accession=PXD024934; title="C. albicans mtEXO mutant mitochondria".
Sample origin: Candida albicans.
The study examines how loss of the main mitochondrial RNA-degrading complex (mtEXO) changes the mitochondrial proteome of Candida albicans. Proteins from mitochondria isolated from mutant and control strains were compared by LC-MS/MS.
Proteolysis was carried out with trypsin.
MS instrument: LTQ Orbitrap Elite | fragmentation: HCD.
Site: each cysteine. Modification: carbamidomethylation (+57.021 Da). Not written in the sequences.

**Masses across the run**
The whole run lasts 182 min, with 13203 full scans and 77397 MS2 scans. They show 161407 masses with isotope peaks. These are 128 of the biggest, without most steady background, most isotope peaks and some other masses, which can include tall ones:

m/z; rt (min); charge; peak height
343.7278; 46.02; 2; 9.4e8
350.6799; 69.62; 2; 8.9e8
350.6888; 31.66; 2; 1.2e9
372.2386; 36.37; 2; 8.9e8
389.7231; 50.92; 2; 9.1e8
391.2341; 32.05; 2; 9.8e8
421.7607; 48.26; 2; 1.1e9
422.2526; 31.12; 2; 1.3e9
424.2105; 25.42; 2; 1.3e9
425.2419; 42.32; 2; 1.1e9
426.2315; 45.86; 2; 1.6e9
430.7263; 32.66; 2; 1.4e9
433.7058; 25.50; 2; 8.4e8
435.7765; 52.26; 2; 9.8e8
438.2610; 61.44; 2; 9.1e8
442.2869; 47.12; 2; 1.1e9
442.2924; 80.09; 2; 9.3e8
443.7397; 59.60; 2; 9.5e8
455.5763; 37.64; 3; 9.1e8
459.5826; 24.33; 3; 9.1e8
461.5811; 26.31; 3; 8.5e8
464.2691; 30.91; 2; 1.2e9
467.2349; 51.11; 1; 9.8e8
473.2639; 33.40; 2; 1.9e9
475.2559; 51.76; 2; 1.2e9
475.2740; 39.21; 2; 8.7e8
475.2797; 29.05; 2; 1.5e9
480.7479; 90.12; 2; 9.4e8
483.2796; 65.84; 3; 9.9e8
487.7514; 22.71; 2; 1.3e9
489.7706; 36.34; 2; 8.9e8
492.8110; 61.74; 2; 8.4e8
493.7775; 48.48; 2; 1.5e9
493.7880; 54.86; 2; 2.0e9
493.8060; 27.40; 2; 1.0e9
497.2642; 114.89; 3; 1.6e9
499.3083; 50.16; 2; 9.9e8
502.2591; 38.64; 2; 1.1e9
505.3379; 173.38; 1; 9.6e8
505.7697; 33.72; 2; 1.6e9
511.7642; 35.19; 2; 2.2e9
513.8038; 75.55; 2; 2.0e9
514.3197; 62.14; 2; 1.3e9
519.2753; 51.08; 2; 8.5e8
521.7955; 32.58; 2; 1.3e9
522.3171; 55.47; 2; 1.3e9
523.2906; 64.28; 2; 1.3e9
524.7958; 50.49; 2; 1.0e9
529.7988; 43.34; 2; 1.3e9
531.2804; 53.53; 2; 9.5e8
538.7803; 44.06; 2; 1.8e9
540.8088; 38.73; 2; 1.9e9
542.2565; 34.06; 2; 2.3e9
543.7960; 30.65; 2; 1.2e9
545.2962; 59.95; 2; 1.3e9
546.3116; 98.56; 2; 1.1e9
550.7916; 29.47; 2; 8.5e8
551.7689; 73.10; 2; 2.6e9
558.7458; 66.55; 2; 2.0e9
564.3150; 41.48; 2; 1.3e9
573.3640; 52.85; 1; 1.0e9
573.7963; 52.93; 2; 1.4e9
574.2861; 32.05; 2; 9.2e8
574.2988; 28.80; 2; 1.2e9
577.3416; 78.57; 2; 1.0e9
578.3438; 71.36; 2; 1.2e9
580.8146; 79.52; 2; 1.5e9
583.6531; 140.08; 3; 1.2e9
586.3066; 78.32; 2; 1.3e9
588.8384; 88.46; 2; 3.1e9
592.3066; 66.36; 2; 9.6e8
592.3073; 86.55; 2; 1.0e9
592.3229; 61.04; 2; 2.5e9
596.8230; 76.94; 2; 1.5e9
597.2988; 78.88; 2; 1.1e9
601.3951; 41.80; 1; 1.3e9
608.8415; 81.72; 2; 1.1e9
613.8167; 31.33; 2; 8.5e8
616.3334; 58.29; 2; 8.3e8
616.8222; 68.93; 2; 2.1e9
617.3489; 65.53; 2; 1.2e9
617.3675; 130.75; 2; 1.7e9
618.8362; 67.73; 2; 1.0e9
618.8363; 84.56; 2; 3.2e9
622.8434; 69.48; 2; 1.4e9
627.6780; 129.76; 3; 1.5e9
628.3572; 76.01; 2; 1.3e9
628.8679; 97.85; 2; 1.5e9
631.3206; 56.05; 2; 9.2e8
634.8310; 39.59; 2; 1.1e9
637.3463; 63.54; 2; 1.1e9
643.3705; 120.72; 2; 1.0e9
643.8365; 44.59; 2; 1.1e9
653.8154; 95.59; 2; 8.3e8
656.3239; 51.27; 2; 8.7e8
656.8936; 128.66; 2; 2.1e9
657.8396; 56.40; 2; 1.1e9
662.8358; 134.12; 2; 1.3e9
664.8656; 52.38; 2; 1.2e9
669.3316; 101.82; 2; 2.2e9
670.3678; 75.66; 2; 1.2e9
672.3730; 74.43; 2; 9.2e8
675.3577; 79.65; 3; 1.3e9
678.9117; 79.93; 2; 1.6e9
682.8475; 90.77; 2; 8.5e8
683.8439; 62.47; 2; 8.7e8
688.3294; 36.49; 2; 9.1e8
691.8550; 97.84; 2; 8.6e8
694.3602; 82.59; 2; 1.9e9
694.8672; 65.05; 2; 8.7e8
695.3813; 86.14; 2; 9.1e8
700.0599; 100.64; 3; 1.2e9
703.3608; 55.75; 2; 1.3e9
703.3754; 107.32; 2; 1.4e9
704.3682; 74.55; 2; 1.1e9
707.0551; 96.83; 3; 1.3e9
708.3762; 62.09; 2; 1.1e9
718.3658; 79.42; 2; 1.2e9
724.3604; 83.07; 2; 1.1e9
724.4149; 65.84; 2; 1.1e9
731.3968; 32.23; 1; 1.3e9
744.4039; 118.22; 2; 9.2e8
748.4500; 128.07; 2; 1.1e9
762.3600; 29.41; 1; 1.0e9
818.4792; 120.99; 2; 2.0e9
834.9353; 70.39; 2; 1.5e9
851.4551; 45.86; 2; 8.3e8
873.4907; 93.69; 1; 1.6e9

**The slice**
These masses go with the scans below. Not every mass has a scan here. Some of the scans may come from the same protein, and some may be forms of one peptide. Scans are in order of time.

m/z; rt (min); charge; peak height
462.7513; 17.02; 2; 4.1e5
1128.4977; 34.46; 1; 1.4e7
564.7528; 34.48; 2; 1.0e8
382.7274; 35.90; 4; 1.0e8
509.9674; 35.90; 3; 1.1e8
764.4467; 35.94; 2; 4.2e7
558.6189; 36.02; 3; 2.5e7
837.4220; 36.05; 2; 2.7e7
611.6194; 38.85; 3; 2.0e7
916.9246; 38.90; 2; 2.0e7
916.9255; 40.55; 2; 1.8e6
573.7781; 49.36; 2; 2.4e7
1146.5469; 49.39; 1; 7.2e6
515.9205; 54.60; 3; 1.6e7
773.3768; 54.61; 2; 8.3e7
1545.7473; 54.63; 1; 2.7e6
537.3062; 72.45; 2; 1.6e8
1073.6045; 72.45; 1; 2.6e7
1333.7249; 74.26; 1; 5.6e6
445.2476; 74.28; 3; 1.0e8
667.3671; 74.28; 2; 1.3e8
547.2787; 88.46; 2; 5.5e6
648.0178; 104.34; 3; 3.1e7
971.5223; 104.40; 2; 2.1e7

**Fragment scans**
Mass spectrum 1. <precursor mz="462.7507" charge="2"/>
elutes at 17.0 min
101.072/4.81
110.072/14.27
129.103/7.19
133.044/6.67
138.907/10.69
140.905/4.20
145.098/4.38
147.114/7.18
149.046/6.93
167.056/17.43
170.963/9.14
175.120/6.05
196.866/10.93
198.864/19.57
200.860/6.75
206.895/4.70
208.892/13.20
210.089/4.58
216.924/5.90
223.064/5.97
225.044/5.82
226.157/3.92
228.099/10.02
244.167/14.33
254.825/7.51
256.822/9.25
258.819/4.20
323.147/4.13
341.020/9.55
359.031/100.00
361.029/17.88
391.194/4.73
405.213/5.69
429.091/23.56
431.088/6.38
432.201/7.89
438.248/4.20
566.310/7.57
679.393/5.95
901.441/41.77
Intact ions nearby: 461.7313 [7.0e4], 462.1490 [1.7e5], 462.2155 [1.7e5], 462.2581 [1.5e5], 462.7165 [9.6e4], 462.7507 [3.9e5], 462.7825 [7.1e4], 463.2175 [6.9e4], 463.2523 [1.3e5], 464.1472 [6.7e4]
Ranking:
1) GSTLQGHPK | good, 90%
From: Zinc finger CHCC-type domain-containing protein (CAALFM_C208650WA, Q59Y38)
Annotated peaks:
| m/z | ion |
|---|---|
| 101.072 | Imm-Q |
| 110.072 | Imm-H |
| 129.103 | y1-18 |
| 147.114 | y1 |
| 226.157 | y2-18 |
| 228.099 | b3-18 |
| 244.167 | y2 |
| 438.248 | y4 |
| 566.310 | y5 |
| 679.393 | y6 |

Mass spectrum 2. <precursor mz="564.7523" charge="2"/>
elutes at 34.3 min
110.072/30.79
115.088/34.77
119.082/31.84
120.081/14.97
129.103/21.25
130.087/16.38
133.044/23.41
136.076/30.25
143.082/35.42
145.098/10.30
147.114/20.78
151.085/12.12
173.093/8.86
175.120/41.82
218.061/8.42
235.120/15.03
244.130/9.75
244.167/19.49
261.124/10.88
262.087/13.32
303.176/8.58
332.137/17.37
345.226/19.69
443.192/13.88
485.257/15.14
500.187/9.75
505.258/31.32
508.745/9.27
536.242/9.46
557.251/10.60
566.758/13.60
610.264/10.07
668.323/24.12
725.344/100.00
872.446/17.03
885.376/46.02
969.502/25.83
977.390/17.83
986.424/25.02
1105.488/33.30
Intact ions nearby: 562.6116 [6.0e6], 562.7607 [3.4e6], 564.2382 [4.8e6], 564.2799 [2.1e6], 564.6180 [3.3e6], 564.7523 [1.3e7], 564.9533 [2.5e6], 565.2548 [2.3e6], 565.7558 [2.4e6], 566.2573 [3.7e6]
Ranking:
1) AATCGYCGLR | firm, 99%
From: Zinc finger CHCC-type domain-containing protein (CAALFM_C208650WA, Q59Y38)
Annotated peaks:
| m/z | ion |
|---|---|
| 115.088 | a2 |
| 133.044 | Imm-C(cam) |
| 136.076 | Imm-Y |
| 143.082 | b2 |
| 145.098 | int AT-28 |
| 173.093 | int AT |
| 175.120 | y1 |
| 218.061 | int CG |
| 244.130 | b3 |
| 262.087 | int TC |
| 345.226 | y3 |
| 443.192 | y7^2 |
| 505.258 | y4 |
| 668.323 | y5 |
| 725.344 | y6 |
| 885.376 | y7 |
| 986.424 | y8 |

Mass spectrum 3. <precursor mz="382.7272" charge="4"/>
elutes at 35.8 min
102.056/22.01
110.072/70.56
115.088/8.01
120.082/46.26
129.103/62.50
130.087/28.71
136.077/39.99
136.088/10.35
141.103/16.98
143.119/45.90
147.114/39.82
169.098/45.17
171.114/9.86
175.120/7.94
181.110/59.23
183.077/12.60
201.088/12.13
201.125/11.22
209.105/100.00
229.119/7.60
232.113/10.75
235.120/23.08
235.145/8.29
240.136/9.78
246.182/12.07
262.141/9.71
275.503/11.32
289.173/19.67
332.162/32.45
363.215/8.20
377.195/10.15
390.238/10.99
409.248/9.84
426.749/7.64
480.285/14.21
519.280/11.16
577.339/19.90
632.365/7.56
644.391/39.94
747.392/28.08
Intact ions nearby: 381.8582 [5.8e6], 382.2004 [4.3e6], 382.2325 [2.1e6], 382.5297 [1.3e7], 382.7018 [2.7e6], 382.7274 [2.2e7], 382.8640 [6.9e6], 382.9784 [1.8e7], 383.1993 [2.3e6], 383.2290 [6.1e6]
Ranking:
1) HAPAIKPHVPAYVK | firm, 99%
From: Uncharacterized protein (CAALFM_C208900WA, A0A1D8PIC2)
Annotated peaks:
| m/z | ion |
|---|---|
| 110.072 | Imm-H |
| 129.103 | y1-18 |
| 130.087 | y1-17 |
| 136.077 | Imm-Y |
| 141.103 | int AP-28 |
| 147.114 | y1 |
| 169.098 | int AP |
| 181.110 | a2 |
| 209.105 | b2 |
| 235.120 | int PH |
| 240.136 | int APA |
| 246.182 | y2 |
| 289.173 | y5^2 |
| 332.162 | int PAY |
| 363.215 | int KPH |
| 377.195 | b4 |
| 409.248 | y3 |
| 426.749 | b8^2 |
| 480.285 | y4 |
| 577.339 | y5 |
| 644.391 | int PAIKPH |

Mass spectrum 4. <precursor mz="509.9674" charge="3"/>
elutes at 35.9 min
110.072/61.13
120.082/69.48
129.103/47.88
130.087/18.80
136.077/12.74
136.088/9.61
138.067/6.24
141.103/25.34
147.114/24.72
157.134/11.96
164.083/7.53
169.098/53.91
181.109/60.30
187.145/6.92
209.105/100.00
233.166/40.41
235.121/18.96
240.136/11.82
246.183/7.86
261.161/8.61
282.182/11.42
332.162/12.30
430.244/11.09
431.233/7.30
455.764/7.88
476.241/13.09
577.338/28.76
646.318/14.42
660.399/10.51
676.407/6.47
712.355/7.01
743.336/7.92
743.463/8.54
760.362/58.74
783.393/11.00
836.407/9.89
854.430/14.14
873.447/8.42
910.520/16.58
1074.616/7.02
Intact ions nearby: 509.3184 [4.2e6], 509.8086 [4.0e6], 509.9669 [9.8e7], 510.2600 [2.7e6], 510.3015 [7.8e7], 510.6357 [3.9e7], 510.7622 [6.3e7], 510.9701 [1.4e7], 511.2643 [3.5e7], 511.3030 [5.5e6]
Same neutral mass as scan 3, at another charge and at about the same time. Recurring here: scan 3's b2, y1, y2 and y5.
Ranking:
1) HAPAIKPHVPAYVK | good, 90%
From: Uncharacterized protein (CAALFM_C208900WA, A0A1D8PIC2)
Annotated peaks:
| m/z | ion |
|---|---|
| 110.072 | Imm-H |
| 129.103 | y1-18 |
| 130.087 | y1-17 |
| 136.077 | Imm-Y |
| 141.103 | int AP-28 |
| 147.114 | y1 |
| 169.098 | int AP |
| 181.109 | a2 |
| 209.105 | b2 |
| 235.121 | int PH |
| 240.136 | int APA |
| 246.183 | y2 |
| 282.182 | int PAI |
| 332.162 | int PAY |
| 431.233 | int VPAY |
| 455.764 | y8^2 |
| 577.338 | y5 |
| 660.399 | y12^2 |
| 676.407 | y6 |
| 910.520 | y8 |
Likely interfering peptide: FLNSETGPR, 2+, precursor 510.76. Ions: b2 261.161, y4 430.244, y6 646.318, y7 760.362, y8 873.447

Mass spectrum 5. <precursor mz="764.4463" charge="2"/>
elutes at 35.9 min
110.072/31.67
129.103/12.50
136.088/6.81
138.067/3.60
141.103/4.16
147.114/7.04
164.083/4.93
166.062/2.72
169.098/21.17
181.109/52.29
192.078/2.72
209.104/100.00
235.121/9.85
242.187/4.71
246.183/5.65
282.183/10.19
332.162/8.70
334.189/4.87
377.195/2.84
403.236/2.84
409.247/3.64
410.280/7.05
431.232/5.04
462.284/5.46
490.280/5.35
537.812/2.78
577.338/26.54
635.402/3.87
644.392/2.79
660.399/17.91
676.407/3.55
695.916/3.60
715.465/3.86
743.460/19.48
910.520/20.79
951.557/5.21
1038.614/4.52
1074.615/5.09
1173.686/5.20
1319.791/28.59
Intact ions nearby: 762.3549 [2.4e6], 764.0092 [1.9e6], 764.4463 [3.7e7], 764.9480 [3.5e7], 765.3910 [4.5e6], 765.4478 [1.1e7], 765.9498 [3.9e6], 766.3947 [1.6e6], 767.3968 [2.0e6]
The same neutral mass as scan 3, at another charge and at about the same time. Recurring here: that scan's b2, b4, y1, y2, y3 and y5.
Ranking:
1) HAPAIKPHVPAYVK | firm, 99%
From: Uncharacterized protein (CAALFM_C208900WA, A0A1D8PIC2)
Annotated peaks:
| m/z | ion |
|---|---|
| 110.072 | Imm-H |
| 129.103 | y1-18 |
| 141.103 | int AP-28 |
| 147.114 | y1 |
| 169.098 | int AP |
| 181.109 | a2 |
| 209.104 | b2 |
| 235.121 | int PH |
| 242.187 | int IK |
| 246.183 | y2 |
| 282.183 | int PAI |
| 332.162 | int PAY |
| 334.189 | int PHV |
| 377.195 | b4 |
| 409.247 | y3 |
| 410.280 | int PAIK |
| 431.232 | int VPAY |
| 462.284 | a5 |
| 490.280 | b5 |
| 577.338 | y5 |
| 644.392 | int PAIKPH |
| 660.399 | y12^2 |
| 676.407 | y6 |
| 695.916 | y13^2 |
| 910.520 | y8 |
| 951.557 | b9 |
| 1038.614 | y9 |
| 1319.791 | y12 |

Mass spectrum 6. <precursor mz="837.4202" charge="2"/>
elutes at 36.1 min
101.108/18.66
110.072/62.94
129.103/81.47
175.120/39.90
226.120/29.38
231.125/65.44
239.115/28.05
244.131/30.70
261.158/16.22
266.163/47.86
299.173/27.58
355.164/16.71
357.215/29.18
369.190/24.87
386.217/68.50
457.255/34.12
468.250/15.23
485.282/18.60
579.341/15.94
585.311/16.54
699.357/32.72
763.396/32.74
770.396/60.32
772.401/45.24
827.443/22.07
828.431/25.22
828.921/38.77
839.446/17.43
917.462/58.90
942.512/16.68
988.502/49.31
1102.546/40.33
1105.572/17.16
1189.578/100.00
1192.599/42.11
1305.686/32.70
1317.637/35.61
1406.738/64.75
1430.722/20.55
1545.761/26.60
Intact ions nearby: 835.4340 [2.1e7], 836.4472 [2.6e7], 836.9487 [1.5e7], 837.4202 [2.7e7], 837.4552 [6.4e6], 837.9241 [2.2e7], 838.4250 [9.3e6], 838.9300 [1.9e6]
Ranking:
1) KDLQSNAFANQAPNR | good, 90%
From: Zinc finger CHCC-type domain-containing protein (CAALFM_C208650WA, Q59Y38)
Annotated peaks:
| m/z | ion |
|---|---|
| 101.108 | a1 |
| 175.120 | y1 |
| 226.120 | b2-18 |
| 244.131 | b2 |
| 357.215 | b3 |
| 369.190 | y3-17 |
| 386.217 | y3 |
| 457.255 | y4 |
| 468.250 | b4-17 |
| 585.311 | y5 |
| 699.357 | y6 |
| 770.396 | y7 |
| 828.921 | p-17^2 |
| 917.462 | y8 |
| 988.502 | y9 |
| 1102.546 | y10 |
| 1189.578 | y11 |
| 1317.637 | y12 |
| 1430.722 | y13 |
| 1545.761 | y14 |
Likely interfering peptide: KHTLSYQETVGGPVR, 2+, precursor 836.45. Ions: b2 266.163, y9 942.512, y10 1105.572, y11 1192.599, y12 1305.686, y13 1406.738

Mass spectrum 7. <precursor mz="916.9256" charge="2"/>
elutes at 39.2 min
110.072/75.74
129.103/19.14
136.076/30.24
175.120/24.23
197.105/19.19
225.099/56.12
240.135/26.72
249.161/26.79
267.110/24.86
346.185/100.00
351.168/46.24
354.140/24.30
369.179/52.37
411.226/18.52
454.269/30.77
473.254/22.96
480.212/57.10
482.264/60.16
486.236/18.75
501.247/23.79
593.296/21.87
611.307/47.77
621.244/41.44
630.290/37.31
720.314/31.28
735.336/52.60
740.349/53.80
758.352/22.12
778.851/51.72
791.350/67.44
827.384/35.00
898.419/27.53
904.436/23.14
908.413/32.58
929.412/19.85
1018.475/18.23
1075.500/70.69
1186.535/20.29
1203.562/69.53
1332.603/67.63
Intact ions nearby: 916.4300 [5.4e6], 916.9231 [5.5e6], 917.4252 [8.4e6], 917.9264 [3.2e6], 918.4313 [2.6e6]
Ranking:
1) YLSHEQGNIAVCDGNR | firm, 99%
From: Zinc finger CHCC-type domain-containing protein (CAALFM_C208650WA, Q59Y38)
Annotated peaks:
| m/z | ion |
|---|---|
| 110.072 | Imm-H |
| 136.076 | Imm-Y |
| 175.120 | y1 |
| 197.105 | int SH-28 |
| 225.099 | int SH |
| 249.161 | a2 |
| 267.110 | int HE |
| 346.185 | y3 |
| 354.140 | int SHE |
| 473.254 | a4 |
| 501.247 | b4 |
| 621.244 | y5 |
| 630.290 | b5 |
| 720.314 | y6 |
| 735.336 | y13^2 |
| 758.352 | b6 |
| 778.851 | y14^2 |
| 791.350 | y7 |
| 904.436 | y8 |
| 908.413 | p-17^2 |
| 929.412 | b8 |
| 1018.475 | y9 |
| 1075.500 | y10 |
| 1186.535 | y11-17 |
| 1203.562 | y11 |
| 1332.603 | y12 |

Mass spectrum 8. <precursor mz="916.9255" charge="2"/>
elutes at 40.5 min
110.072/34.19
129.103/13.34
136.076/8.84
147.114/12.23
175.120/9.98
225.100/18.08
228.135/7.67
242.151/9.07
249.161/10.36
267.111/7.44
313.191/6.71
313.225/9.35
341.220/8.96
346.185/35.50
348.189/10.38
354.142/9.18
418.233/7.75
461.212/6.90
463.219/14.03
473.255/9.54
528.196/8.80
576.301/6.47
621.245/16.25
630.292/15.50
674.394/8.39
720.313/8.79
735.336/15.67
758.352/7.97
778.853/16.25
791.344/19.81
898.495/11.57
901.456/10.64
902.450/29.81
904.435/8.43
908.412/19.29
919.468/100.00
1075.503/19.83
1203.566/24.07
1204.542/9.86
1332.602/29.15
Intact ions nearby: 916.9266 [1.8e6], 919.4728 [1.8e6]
The same precursor as scan 7. The peaks in common include that scan's y6, y7, y8, y10, y11, y12, y13^2 and y14^2.
Ranking:
1) YLSHEQGNIAVCDGNR | firm, 99%
From: Zinc finger CHCC-type domain-containing protein (CAALFM_C208650WA, Q59Y38)
Annotated peaks:
| m/z | ion |
|---|---|
| 110.072 | Imm-H |
| 136.076 | Imm-Y |
| 175.120 | y1 |
| 225.100 | int SH |
| 228.135 | int NI |
| 249.161 | a2 |
| 267.111 | int HE |
| 346.185 | y3 |
| 354.142 | int SHE |
| 461.212 | y4 |
| 621.245 | y5 |
| 630.292 | b5 |
| 720.313 | y6 |
| 735.336 | y13^2 |
| 758.352 | b6 |
| 778.853 | y14^2 |
| 791.344 | y7 |
| 904.435 | y8 |
| 908.412 | p-17^2 |
| 1075.503 | y10 |
| 1203.566 | y11 |
| 1332.602 | y12 |

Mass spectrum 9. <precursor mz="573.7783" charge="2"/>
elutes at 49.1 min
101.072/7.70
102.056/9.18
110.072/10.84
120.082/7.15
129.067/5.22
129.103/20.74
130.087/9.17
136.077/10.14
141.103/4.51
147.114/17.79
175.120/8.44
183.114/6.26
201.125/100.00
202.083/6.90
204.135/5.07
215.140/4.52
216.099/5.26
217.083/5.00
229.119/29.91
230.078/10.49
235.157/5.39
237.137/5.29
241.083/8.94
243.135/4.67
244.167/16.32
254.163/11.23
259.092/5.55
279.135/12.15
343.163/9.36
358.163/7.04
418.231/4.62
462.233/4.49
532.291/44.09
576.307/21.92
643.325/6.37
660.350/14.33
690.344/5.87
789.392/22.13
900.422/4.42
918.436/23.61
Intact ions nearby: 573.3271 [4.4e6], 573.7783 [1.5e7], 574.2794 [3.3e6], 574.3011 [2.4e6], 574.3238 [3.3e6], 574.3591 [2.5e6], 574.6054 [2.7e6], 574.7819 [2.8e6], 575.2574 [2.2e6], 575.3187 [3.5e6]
Ranking:
1) DLEEQPRPY | firm, 99%
From: Zinc finger CHCC-type domain-containing protein (CAALFM_C208650WA, Q59Y38)
Annotated peaks:
| m/z | ion |
|---|---|
| 101.072 | Imm-Q |
| 102.056 | Imm-E |
| 136.077 | Imm-Y |
| 201.125 | a2 |
| 215.140 | int LE-28 |
| 229.119 | b2 |
| 241.083 | int EE-18 |
| 243.135 | int LE |
| 254.163 | int PR |
| 259.092 | int EE |
| 279.135 | y2 |
| 358.163 | b3 |
| 532.291 | y4 |
| 643.325 | y5-17 |
| 660.350 | y5 |
| 789.392 | y6 |
| 900.422 | y7-18 |
| 918.436 | y7 |

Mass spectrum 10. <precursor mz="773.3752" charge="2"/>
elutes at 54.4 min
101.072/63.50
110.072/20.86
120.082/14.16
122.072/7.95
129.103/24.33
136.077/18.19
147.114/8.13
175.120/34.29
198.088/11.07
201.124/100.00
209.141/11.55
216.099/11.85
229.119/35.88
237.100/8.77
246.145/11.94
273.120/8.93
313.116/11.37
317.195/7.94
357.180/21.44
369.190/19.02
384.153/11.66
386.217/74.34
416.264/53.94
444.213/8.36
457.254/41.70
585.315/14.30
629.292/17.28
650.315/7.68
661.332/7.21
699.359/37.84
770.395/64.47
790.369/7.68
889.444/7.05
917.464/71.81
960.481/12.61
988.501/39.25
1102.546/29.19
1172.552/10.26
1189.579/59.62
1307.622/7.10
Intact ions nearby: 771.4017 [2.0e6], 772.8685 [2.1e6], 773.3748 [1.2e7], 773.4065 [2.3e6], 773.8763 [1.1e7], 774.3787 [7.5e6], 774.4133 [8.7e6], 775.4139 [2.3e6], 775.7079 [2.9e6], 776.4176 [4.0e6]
Against scan 6, the neutral mass is about 128.09 Da lighter. Shared peaks include scan 6's y4, y5, y6, y7, y8, y9, y10 and y11. Moved by the same mass: that scan's b3 to 229.119 (b2 here).
Ranking:
1) DLQSNAFANQAPNR | firm, 99%
From: Zinc finger CHCC-type domain-containing protein (CAALFM_C208650WA, Q59Y38)
Annotated peaks:
| m/z | ion |
|---|---|
| 101.072 | Imm-Q |
| 120.082 | Imm-F |
| 175.120 | y1 |
| 198.088 | int QS-18 |
| 201.124 | a2 |
| 216.099 | int QS |
| 229.119 | b2 |
| 273.120 | int SNA |
| 357.180 | b3 |
| 369.190 | y3-17 |
| 386.217 | y3 |
| 444.213 | b4 |
| 457.254 | y4 |
| 585.315 | y5 |
| 629.292 | b6 |
| 650.315 | y12-18^2 |
| 699.359 | y6 |
| 770.395 | y7 |
| 917.464 | y8 |
| 988.501 | y9 |
| 1102.546 | y10 |
| 1172.552 | y11-17 |
| 1189.579 | y11 |

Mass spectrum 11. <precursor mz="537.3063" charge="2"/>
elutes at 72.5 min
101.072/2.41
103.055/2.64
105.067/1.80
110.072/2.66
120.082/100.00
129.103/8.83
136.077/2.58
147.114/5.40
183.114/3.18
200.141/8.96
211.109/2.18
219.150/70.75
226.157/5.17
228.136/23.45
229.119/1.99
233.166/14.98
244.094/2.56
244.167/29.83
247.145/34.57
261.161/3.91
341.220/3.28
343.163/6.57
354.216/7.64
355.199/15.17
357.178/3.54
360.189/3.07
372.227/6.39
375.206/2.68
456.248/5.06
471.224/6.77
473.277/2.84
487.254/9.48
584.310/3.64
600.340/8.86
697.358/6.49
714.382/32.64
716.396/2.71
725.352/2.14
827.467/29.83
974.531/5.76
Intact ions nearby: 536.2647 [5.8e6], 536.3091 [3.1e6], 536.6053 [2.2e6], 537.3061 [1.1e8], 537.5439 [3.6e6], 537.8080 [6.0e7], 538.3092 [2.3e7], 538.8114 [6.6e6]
Ranking:
1) VFINLDQPK | firm, 99%
From: Zinc finger CHCC-type domain-containing protein (CAALFM_C208650WA, Q59Y38)
Annotated peaks:
| m/z | ion |
|---|---|
| 101.072 | Imm-Q |
| 120.082 | Imm-F |
| 129.103 | y1-18 |
| 147.114 | y1 |
| 200.141 | int IN-28 |
| 219.150 | a2 |
| 226.157 | y2-18 |
| 228.136 | int IN |
| 229.119 | int LD |
| 233.166 | int FI-28 |
| 244.094 | int DQ |
| 244.167 | y2 |
| 247.145 | b2 |
| 261.161 | int FI |
| 341.220 | int INL |
| 343.163 | int NLD |
| 354.216 | y3-18 |
| 355.199 | y3-17 |
| 357.178 | int LDQ |
| 372.227 | y3 |
| 375.206 | int FIN |
| 456.248 | int INLD |
| 471.224 | int NLDQ |
| 487.254 | y4 |
| 600.340 | y5 |
| 697.358 | y6-17 |
| 714.382 | y6 |
| 827.467 | y7 |
| 974.531 | y8 |

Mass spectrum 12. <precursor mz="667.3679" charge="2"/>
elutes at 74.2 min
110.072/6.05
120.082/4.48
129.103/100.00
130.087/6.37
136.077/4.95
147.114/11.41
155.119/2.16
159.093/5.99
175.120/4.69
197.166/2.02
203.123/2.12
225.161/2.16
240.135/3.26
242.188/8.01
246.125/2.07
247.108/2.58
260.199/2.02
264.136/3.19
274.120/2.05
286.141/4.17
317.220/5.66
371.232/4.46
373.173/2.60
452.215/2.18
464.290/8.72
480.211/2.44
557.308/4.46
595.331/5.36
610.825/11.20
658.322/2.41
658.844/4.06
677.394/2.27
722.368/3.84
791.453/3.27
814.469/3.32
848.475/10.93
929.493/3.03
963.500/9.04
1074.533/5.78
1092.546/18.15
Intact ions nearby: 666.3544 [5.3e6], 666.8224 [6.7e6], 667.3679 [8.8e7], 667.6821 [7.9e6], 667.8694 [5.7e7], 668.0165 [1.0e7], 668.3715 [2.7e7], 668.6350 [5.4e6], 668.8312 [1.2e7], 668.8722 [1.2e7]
Ranking:
1) IKEDGPVMFGLK | firm, 99%
From: Uncharacterized protein (CAALFM_C208900WA, A0A1D8PIC2)
Annotated peaks:
| m/z | ion |
|---|---|
| 120.082 | Imm-F |
| 129.103 | y1-18 |
| 130.087 | y1-17 |
| 147.114 | y1 |
| 225.161 | b2-17 |
| 242.188 | b2 |
| 260.199 | y2 |
| 317.220 | y3 |
| 371.232 | b3 |
| 373.173 | int KED |
| 464.290 | y4 |
| 595.331 | y5 |
| 610.825 | y11^2 |
| 791.453 | y7 |
| 848.475 | y8 |
| 963.500 | y9 |
| 1074.533 | b10 |
| 1092.546 | y10 |

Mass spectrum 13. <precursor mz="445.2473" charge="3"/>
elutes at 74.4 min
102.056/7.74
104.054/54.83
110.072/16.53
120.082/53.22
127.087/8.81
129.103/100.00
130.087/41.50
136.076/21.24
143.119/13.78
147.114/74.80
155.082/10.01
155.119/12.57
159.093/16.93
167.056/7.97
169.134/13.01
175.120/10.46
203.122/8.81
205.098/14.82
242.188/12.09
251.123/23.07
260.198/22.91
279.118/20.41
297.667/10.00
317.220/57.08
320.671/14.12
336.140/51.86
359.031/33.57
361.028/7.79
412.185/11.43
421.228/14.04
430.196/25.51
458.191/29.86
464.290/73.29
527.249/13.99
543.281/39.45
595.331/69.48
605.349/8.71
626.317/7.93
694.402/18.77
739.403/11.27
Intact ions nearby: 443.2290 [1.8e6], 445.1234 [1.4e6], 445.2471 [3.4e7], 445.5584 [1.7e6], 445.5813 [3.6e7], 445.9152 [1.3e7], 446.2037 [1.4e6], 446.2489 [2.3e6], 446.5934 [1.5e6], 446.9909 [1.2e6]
Same neutral mass as scan 12, at another charge and at about the same time. Recurring here: scan 12's b2, y1, y2, y3, y4 and y5.
Ranking:
1) IKEDGPVMFGLK | firm, 99%
From: Uncharacterized protein (CAALFM_C208900WA, A0A1D8PIC2)
Annotated peaks:
| m/z | ion |
|---|---|
| 102.056 | Imm-E |
| 104.054 | Imm-M |
| 120.082 | Imm-F |
| 127.087 | int GP-28 |
| 129.103 | y1-18 |
| 130.087 | y1-17 |
| 147.114 | y1 |
| 155.082 | int GP |
| 205.098 | int FG |
| 242.188 | b2 |
| 251.123 | int MF-28 |
| 260.198 | y2 |
| 279.118 | int MF |
| 317.220 | y3 |
| 320.671 | b6^2 |
| 336.140 | int MFG |
| 430.196 | int KEDG |
| 464.290 | y4 |
| 543.281 | b5 |
| 595.331 | y5 |
| 694.402 | y6 |
| 739.403 | b7 |

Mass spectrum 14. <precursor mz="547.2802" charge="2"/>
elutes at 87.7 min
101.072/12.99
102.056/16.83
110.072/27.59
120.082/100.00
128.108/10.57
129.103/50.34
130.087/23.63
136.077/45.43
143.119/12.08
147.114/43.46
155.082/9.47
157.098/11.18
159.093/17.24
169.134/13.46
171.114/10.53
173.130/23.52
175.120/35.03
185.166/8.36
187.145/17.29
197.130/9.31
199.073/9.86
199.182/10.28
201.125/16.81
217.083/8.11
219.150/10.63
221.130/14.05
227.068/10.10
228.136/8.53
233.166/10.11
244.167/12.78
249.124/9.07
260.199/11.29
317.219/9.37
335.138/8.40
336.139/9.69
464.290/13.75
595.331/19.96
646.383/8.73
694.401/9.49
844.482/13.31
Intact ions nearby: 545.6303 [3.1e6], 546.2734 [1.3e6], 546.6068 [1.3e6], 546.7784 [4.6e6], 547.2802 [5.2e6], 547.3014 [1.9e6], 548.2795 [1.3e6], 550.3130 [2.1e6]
Ranking:
1) EDGPVMFGLK isolated at M+1 | firm, 99%
From: Uncharacterized protein (CAALFM_C208900WA, A0A1D8PIC2)
Annotated peaks:
| m/z | ion |
|---|---|
| 102.056 | a1 |
| 120.082 | Imm-F |
| 129.103 | y1-18 |
| 130.087 | y1-17 |
| 147.114 | y1 |
| 217.083 | a2 |
| 227.068 | b2-18 |
| 260.199 | y2 |
| 317.219 | y3 |
| 336.139 | int MFG |
| 464.290 | y4 |
| 595.331 | y5 |
| 694.401 | y6 |

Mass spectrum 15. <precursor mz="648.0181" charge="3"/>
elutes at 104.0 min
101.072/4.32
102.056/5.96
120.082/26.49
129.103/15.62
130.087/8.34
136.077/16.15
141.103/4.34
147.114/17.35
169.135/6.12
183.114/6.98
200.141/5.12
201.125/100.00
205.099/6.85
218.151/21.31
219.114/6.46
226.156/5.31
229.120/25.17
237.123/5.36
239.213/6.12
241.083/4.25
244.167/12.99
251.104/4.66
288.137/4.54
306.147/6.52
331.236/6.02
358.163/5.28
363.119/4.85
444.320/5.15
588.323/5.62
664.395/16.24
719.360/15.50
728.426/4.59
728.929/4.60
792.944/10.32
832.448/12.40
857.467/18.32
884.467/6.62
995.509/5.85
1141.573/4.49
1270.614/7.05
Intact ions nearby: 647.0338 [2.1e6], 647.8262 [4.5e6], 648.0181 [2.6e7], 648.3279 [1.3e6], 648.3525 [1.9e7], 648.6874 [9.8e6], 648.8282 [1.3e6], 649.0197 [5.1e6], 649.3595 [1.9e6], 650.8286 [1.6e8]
Ranking:
1) DLEEQPRPYAAIDLIAK | firm, 99%
From: Zinc finger CHCC-type domain-containing protein (CAALFM_C208650WA, Q59Y38)
Annotated peaks:
| m/z | ion |
|---|---|
| 101.072 | Imm-Q |
| 102.056 | Imm-E |
| 129.103 | y1-18 |
| 130.087 | y1-17 |
| 136.077 | Imm-Y |
| 147.114 | y1 |
| 200.141 | y2-18 |
| 201.125 | a2 |
| 218.151 | y2 |
| 229.120 | b2 |
| 306.147 | int YAA |
| 331.236 | y3 |
| 358.163 | b3 |
| 444.320 | y4 |
| 664.395 | y12^2 |
| 728.426 | y13^2 |
| 728.929 | y13^2 isotope |
| 792.944 | y14^2 |
| 857.467 | y15^2 |
| 1270.614 | b11 |

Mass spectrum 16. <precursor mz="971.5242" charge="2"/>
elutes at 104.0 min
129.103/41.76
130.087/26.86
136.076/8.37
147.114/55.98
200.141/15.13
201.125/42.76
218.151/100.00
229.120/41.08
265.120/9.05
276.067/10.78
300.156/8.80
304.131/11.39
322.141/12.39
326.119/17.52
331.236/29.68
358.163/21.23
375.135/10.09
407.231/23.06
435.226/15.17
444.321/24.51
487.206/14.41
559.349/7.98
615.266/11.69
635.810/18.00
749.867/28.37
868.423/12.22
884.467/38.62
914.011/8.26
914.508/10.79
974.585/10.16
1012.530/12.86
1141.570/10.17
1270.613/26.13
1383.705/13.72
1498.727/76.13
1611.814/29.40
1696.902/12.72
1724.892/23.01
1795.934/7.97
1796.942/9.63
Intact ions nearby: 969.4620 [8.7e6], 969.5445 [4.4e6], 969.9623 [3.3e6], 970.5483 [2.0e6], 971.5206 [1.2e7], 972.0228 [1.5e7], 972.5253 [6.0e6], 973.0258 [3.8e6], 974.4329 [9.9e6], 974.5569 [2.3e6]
The same neutral mass as scan 15, in a different charge state and at about the same time. Recurring here: scan 15's b2, b3, b11, y1, y2, y3 and y4.
Ranking:
1) DLEEQPRPYAAIDLIAK | firm, 99%
From: Zinc finger CHCC-type domain-containing protein (CAALFM_C208650WA, Q59Y38)
Annotated peaks:
| m/z | ion |
|---|---|
| 129.103 | y1-18 |
| 130.087 | y1-17 |
| 136.076 | Imm-Y |
| 147.114 | y1 |
| 200.141 | y2-18 |
| 201.125 | a2 |
| 218.151 | y2 |
| 229.120 | b2 |
| 300.156 | int AID |
| 331.236 | y3 |
| 358.163 | b3 |
| 444.321 | y4 |
| 487.206 | b4 |
| 559.349 | y5 |
| 615.266 | b5 |
| 635.810 | b11^2 |
| 749.867 | b13^2 |
| 868.423 | b7 |
| 914.011 | y16^2 |
| 914.508 | y16^2 isotope |
| 1270.613 | b11 |
| 1383.705 | b12 |
| 1498.727 | b13 |
| 1611.814 | b14 |
| 1696.902 | y15-17 |
| 1724.892 | b15 |
| 1795.934 | b16 |
| 1796.942 | b16 isotope |

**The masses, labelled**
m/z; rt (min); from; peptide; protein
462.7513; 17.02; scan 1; GSTLQGHPK; Zinc finger CHCC-type domain-containing protein (Q59Y38)
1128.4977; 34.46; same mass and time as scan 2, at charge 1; AATCGYCGLR; Zinc finger CHCC-type domain-containing protein (Q59Y38)
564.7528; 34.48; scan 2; AATCGYCGLR; Zinc finger CHCC-type domain-containing protein (Q59Y38)
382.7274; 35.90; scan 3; HAPAIKPHVPAYVK; Uncharacterized protein (A0A1D8PIC2)
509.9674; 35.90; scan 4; HAPAIKPHVPAYVK; Uncharacterized protein (A0A1D8PIC2)
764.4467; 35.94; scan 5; HAPAIKPHVPAYVK; Uncharacterized protein (A0A1D8PIC2)
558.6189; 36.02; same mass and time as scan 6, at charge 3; KDLQSNAFANQAPNR; Zinc finger CHCC-type domain-containing protein (Q59Y38)
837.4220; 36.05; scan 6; KDLQSNAFANQAPNR; Zinc finger CHCC-type domain-containing protein (Q59Y38)
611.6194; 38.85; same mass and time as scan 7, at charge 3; YLSHEQGNIAVCDGNR; Zinc finger CHCC-type domain-containing protein (Q59Y38)
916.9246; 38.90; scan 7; YLSHEQGNIAVCDGNR; Zinc finger CHCC-type domain-containing protein (Q59Y38)
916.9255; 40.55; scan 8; YLSHEQGNIAVCDGNR; Zinc finger CHCC-type domain-containing protein (Q59Y38)
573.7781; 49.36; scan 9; DLEEQPRPY; Zinc finger CHCC-type domain-containing protein (Q59Y38)
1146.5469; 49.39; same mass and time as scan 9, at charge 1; DLEEQPRPY; Zinc finger CHCC-type domain-containing protein (Q59Y38)
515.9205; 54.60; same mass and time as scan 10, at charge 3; DLQSNAFANQAPNR; Zinc finger CHCC-type domain-containing protein (Q59Y38)
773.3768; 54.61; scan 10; DLQSNAFANQAPNR; Zinc finger CHCC-type domain-containing protein (Q59Y38)
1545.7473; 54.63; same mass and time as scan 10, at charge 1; DLQSNAFANQAPNR; Zinc finger CHCC-type domain-containing protein (Q59Y38)
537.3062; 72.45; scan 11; VFINLDQPK; Zinc finger CHCC-type domain-containing protein (Q59Y38)
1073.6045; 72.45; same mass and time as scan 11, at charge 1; VFINLDQPK; Zinc finger CHCC-type domain-containing protein (Q59Y38)
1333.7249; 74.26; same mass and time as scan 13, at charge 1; IKEDGPVMFGLK; Uncharacterized protein (A0A1D8PIC2)
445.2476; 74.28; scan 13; IKEDGPVMFGLK; Uncharacterized protein (A0A1D8PIC2)
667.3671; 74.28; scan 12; IKEDGPVMFGLK; Uncharacterized protein (A0A1D8PIC2)
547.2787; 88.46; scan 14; EDGPVMFGLK isolated at M+1; Uncharacterized protein (A0A1D8PIC2)
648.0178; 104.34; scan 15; DLEEQPRPYAAIDLIAK; Zinc finger CHCC-type domain-containing protein (Q59Y38)
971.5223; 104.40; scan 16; DLEEQPRPYAAIDLIAK; Zinc finger CHCC-type domain-containing protein (Q59Y38)

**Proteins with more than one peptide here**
- Scans 1, 2, 6, 7, 8, 9, 10, 11, 15 and 16: 8 peptides of Zinc finger CHCC-type domain-containing protein (CAALFM_C208650WA, Q59Y38). These scans cover residues 38-52, 78-94 and 99-142 of its 157 residues.
- Scans 3, 4, 5, 12, 13 and 14: 3 peptides of Uncharacterized protein (CAALFM_C208900WA, A0A1D8PIC2). These scans cover residues 12-25 and 43-54 of its 60 residues.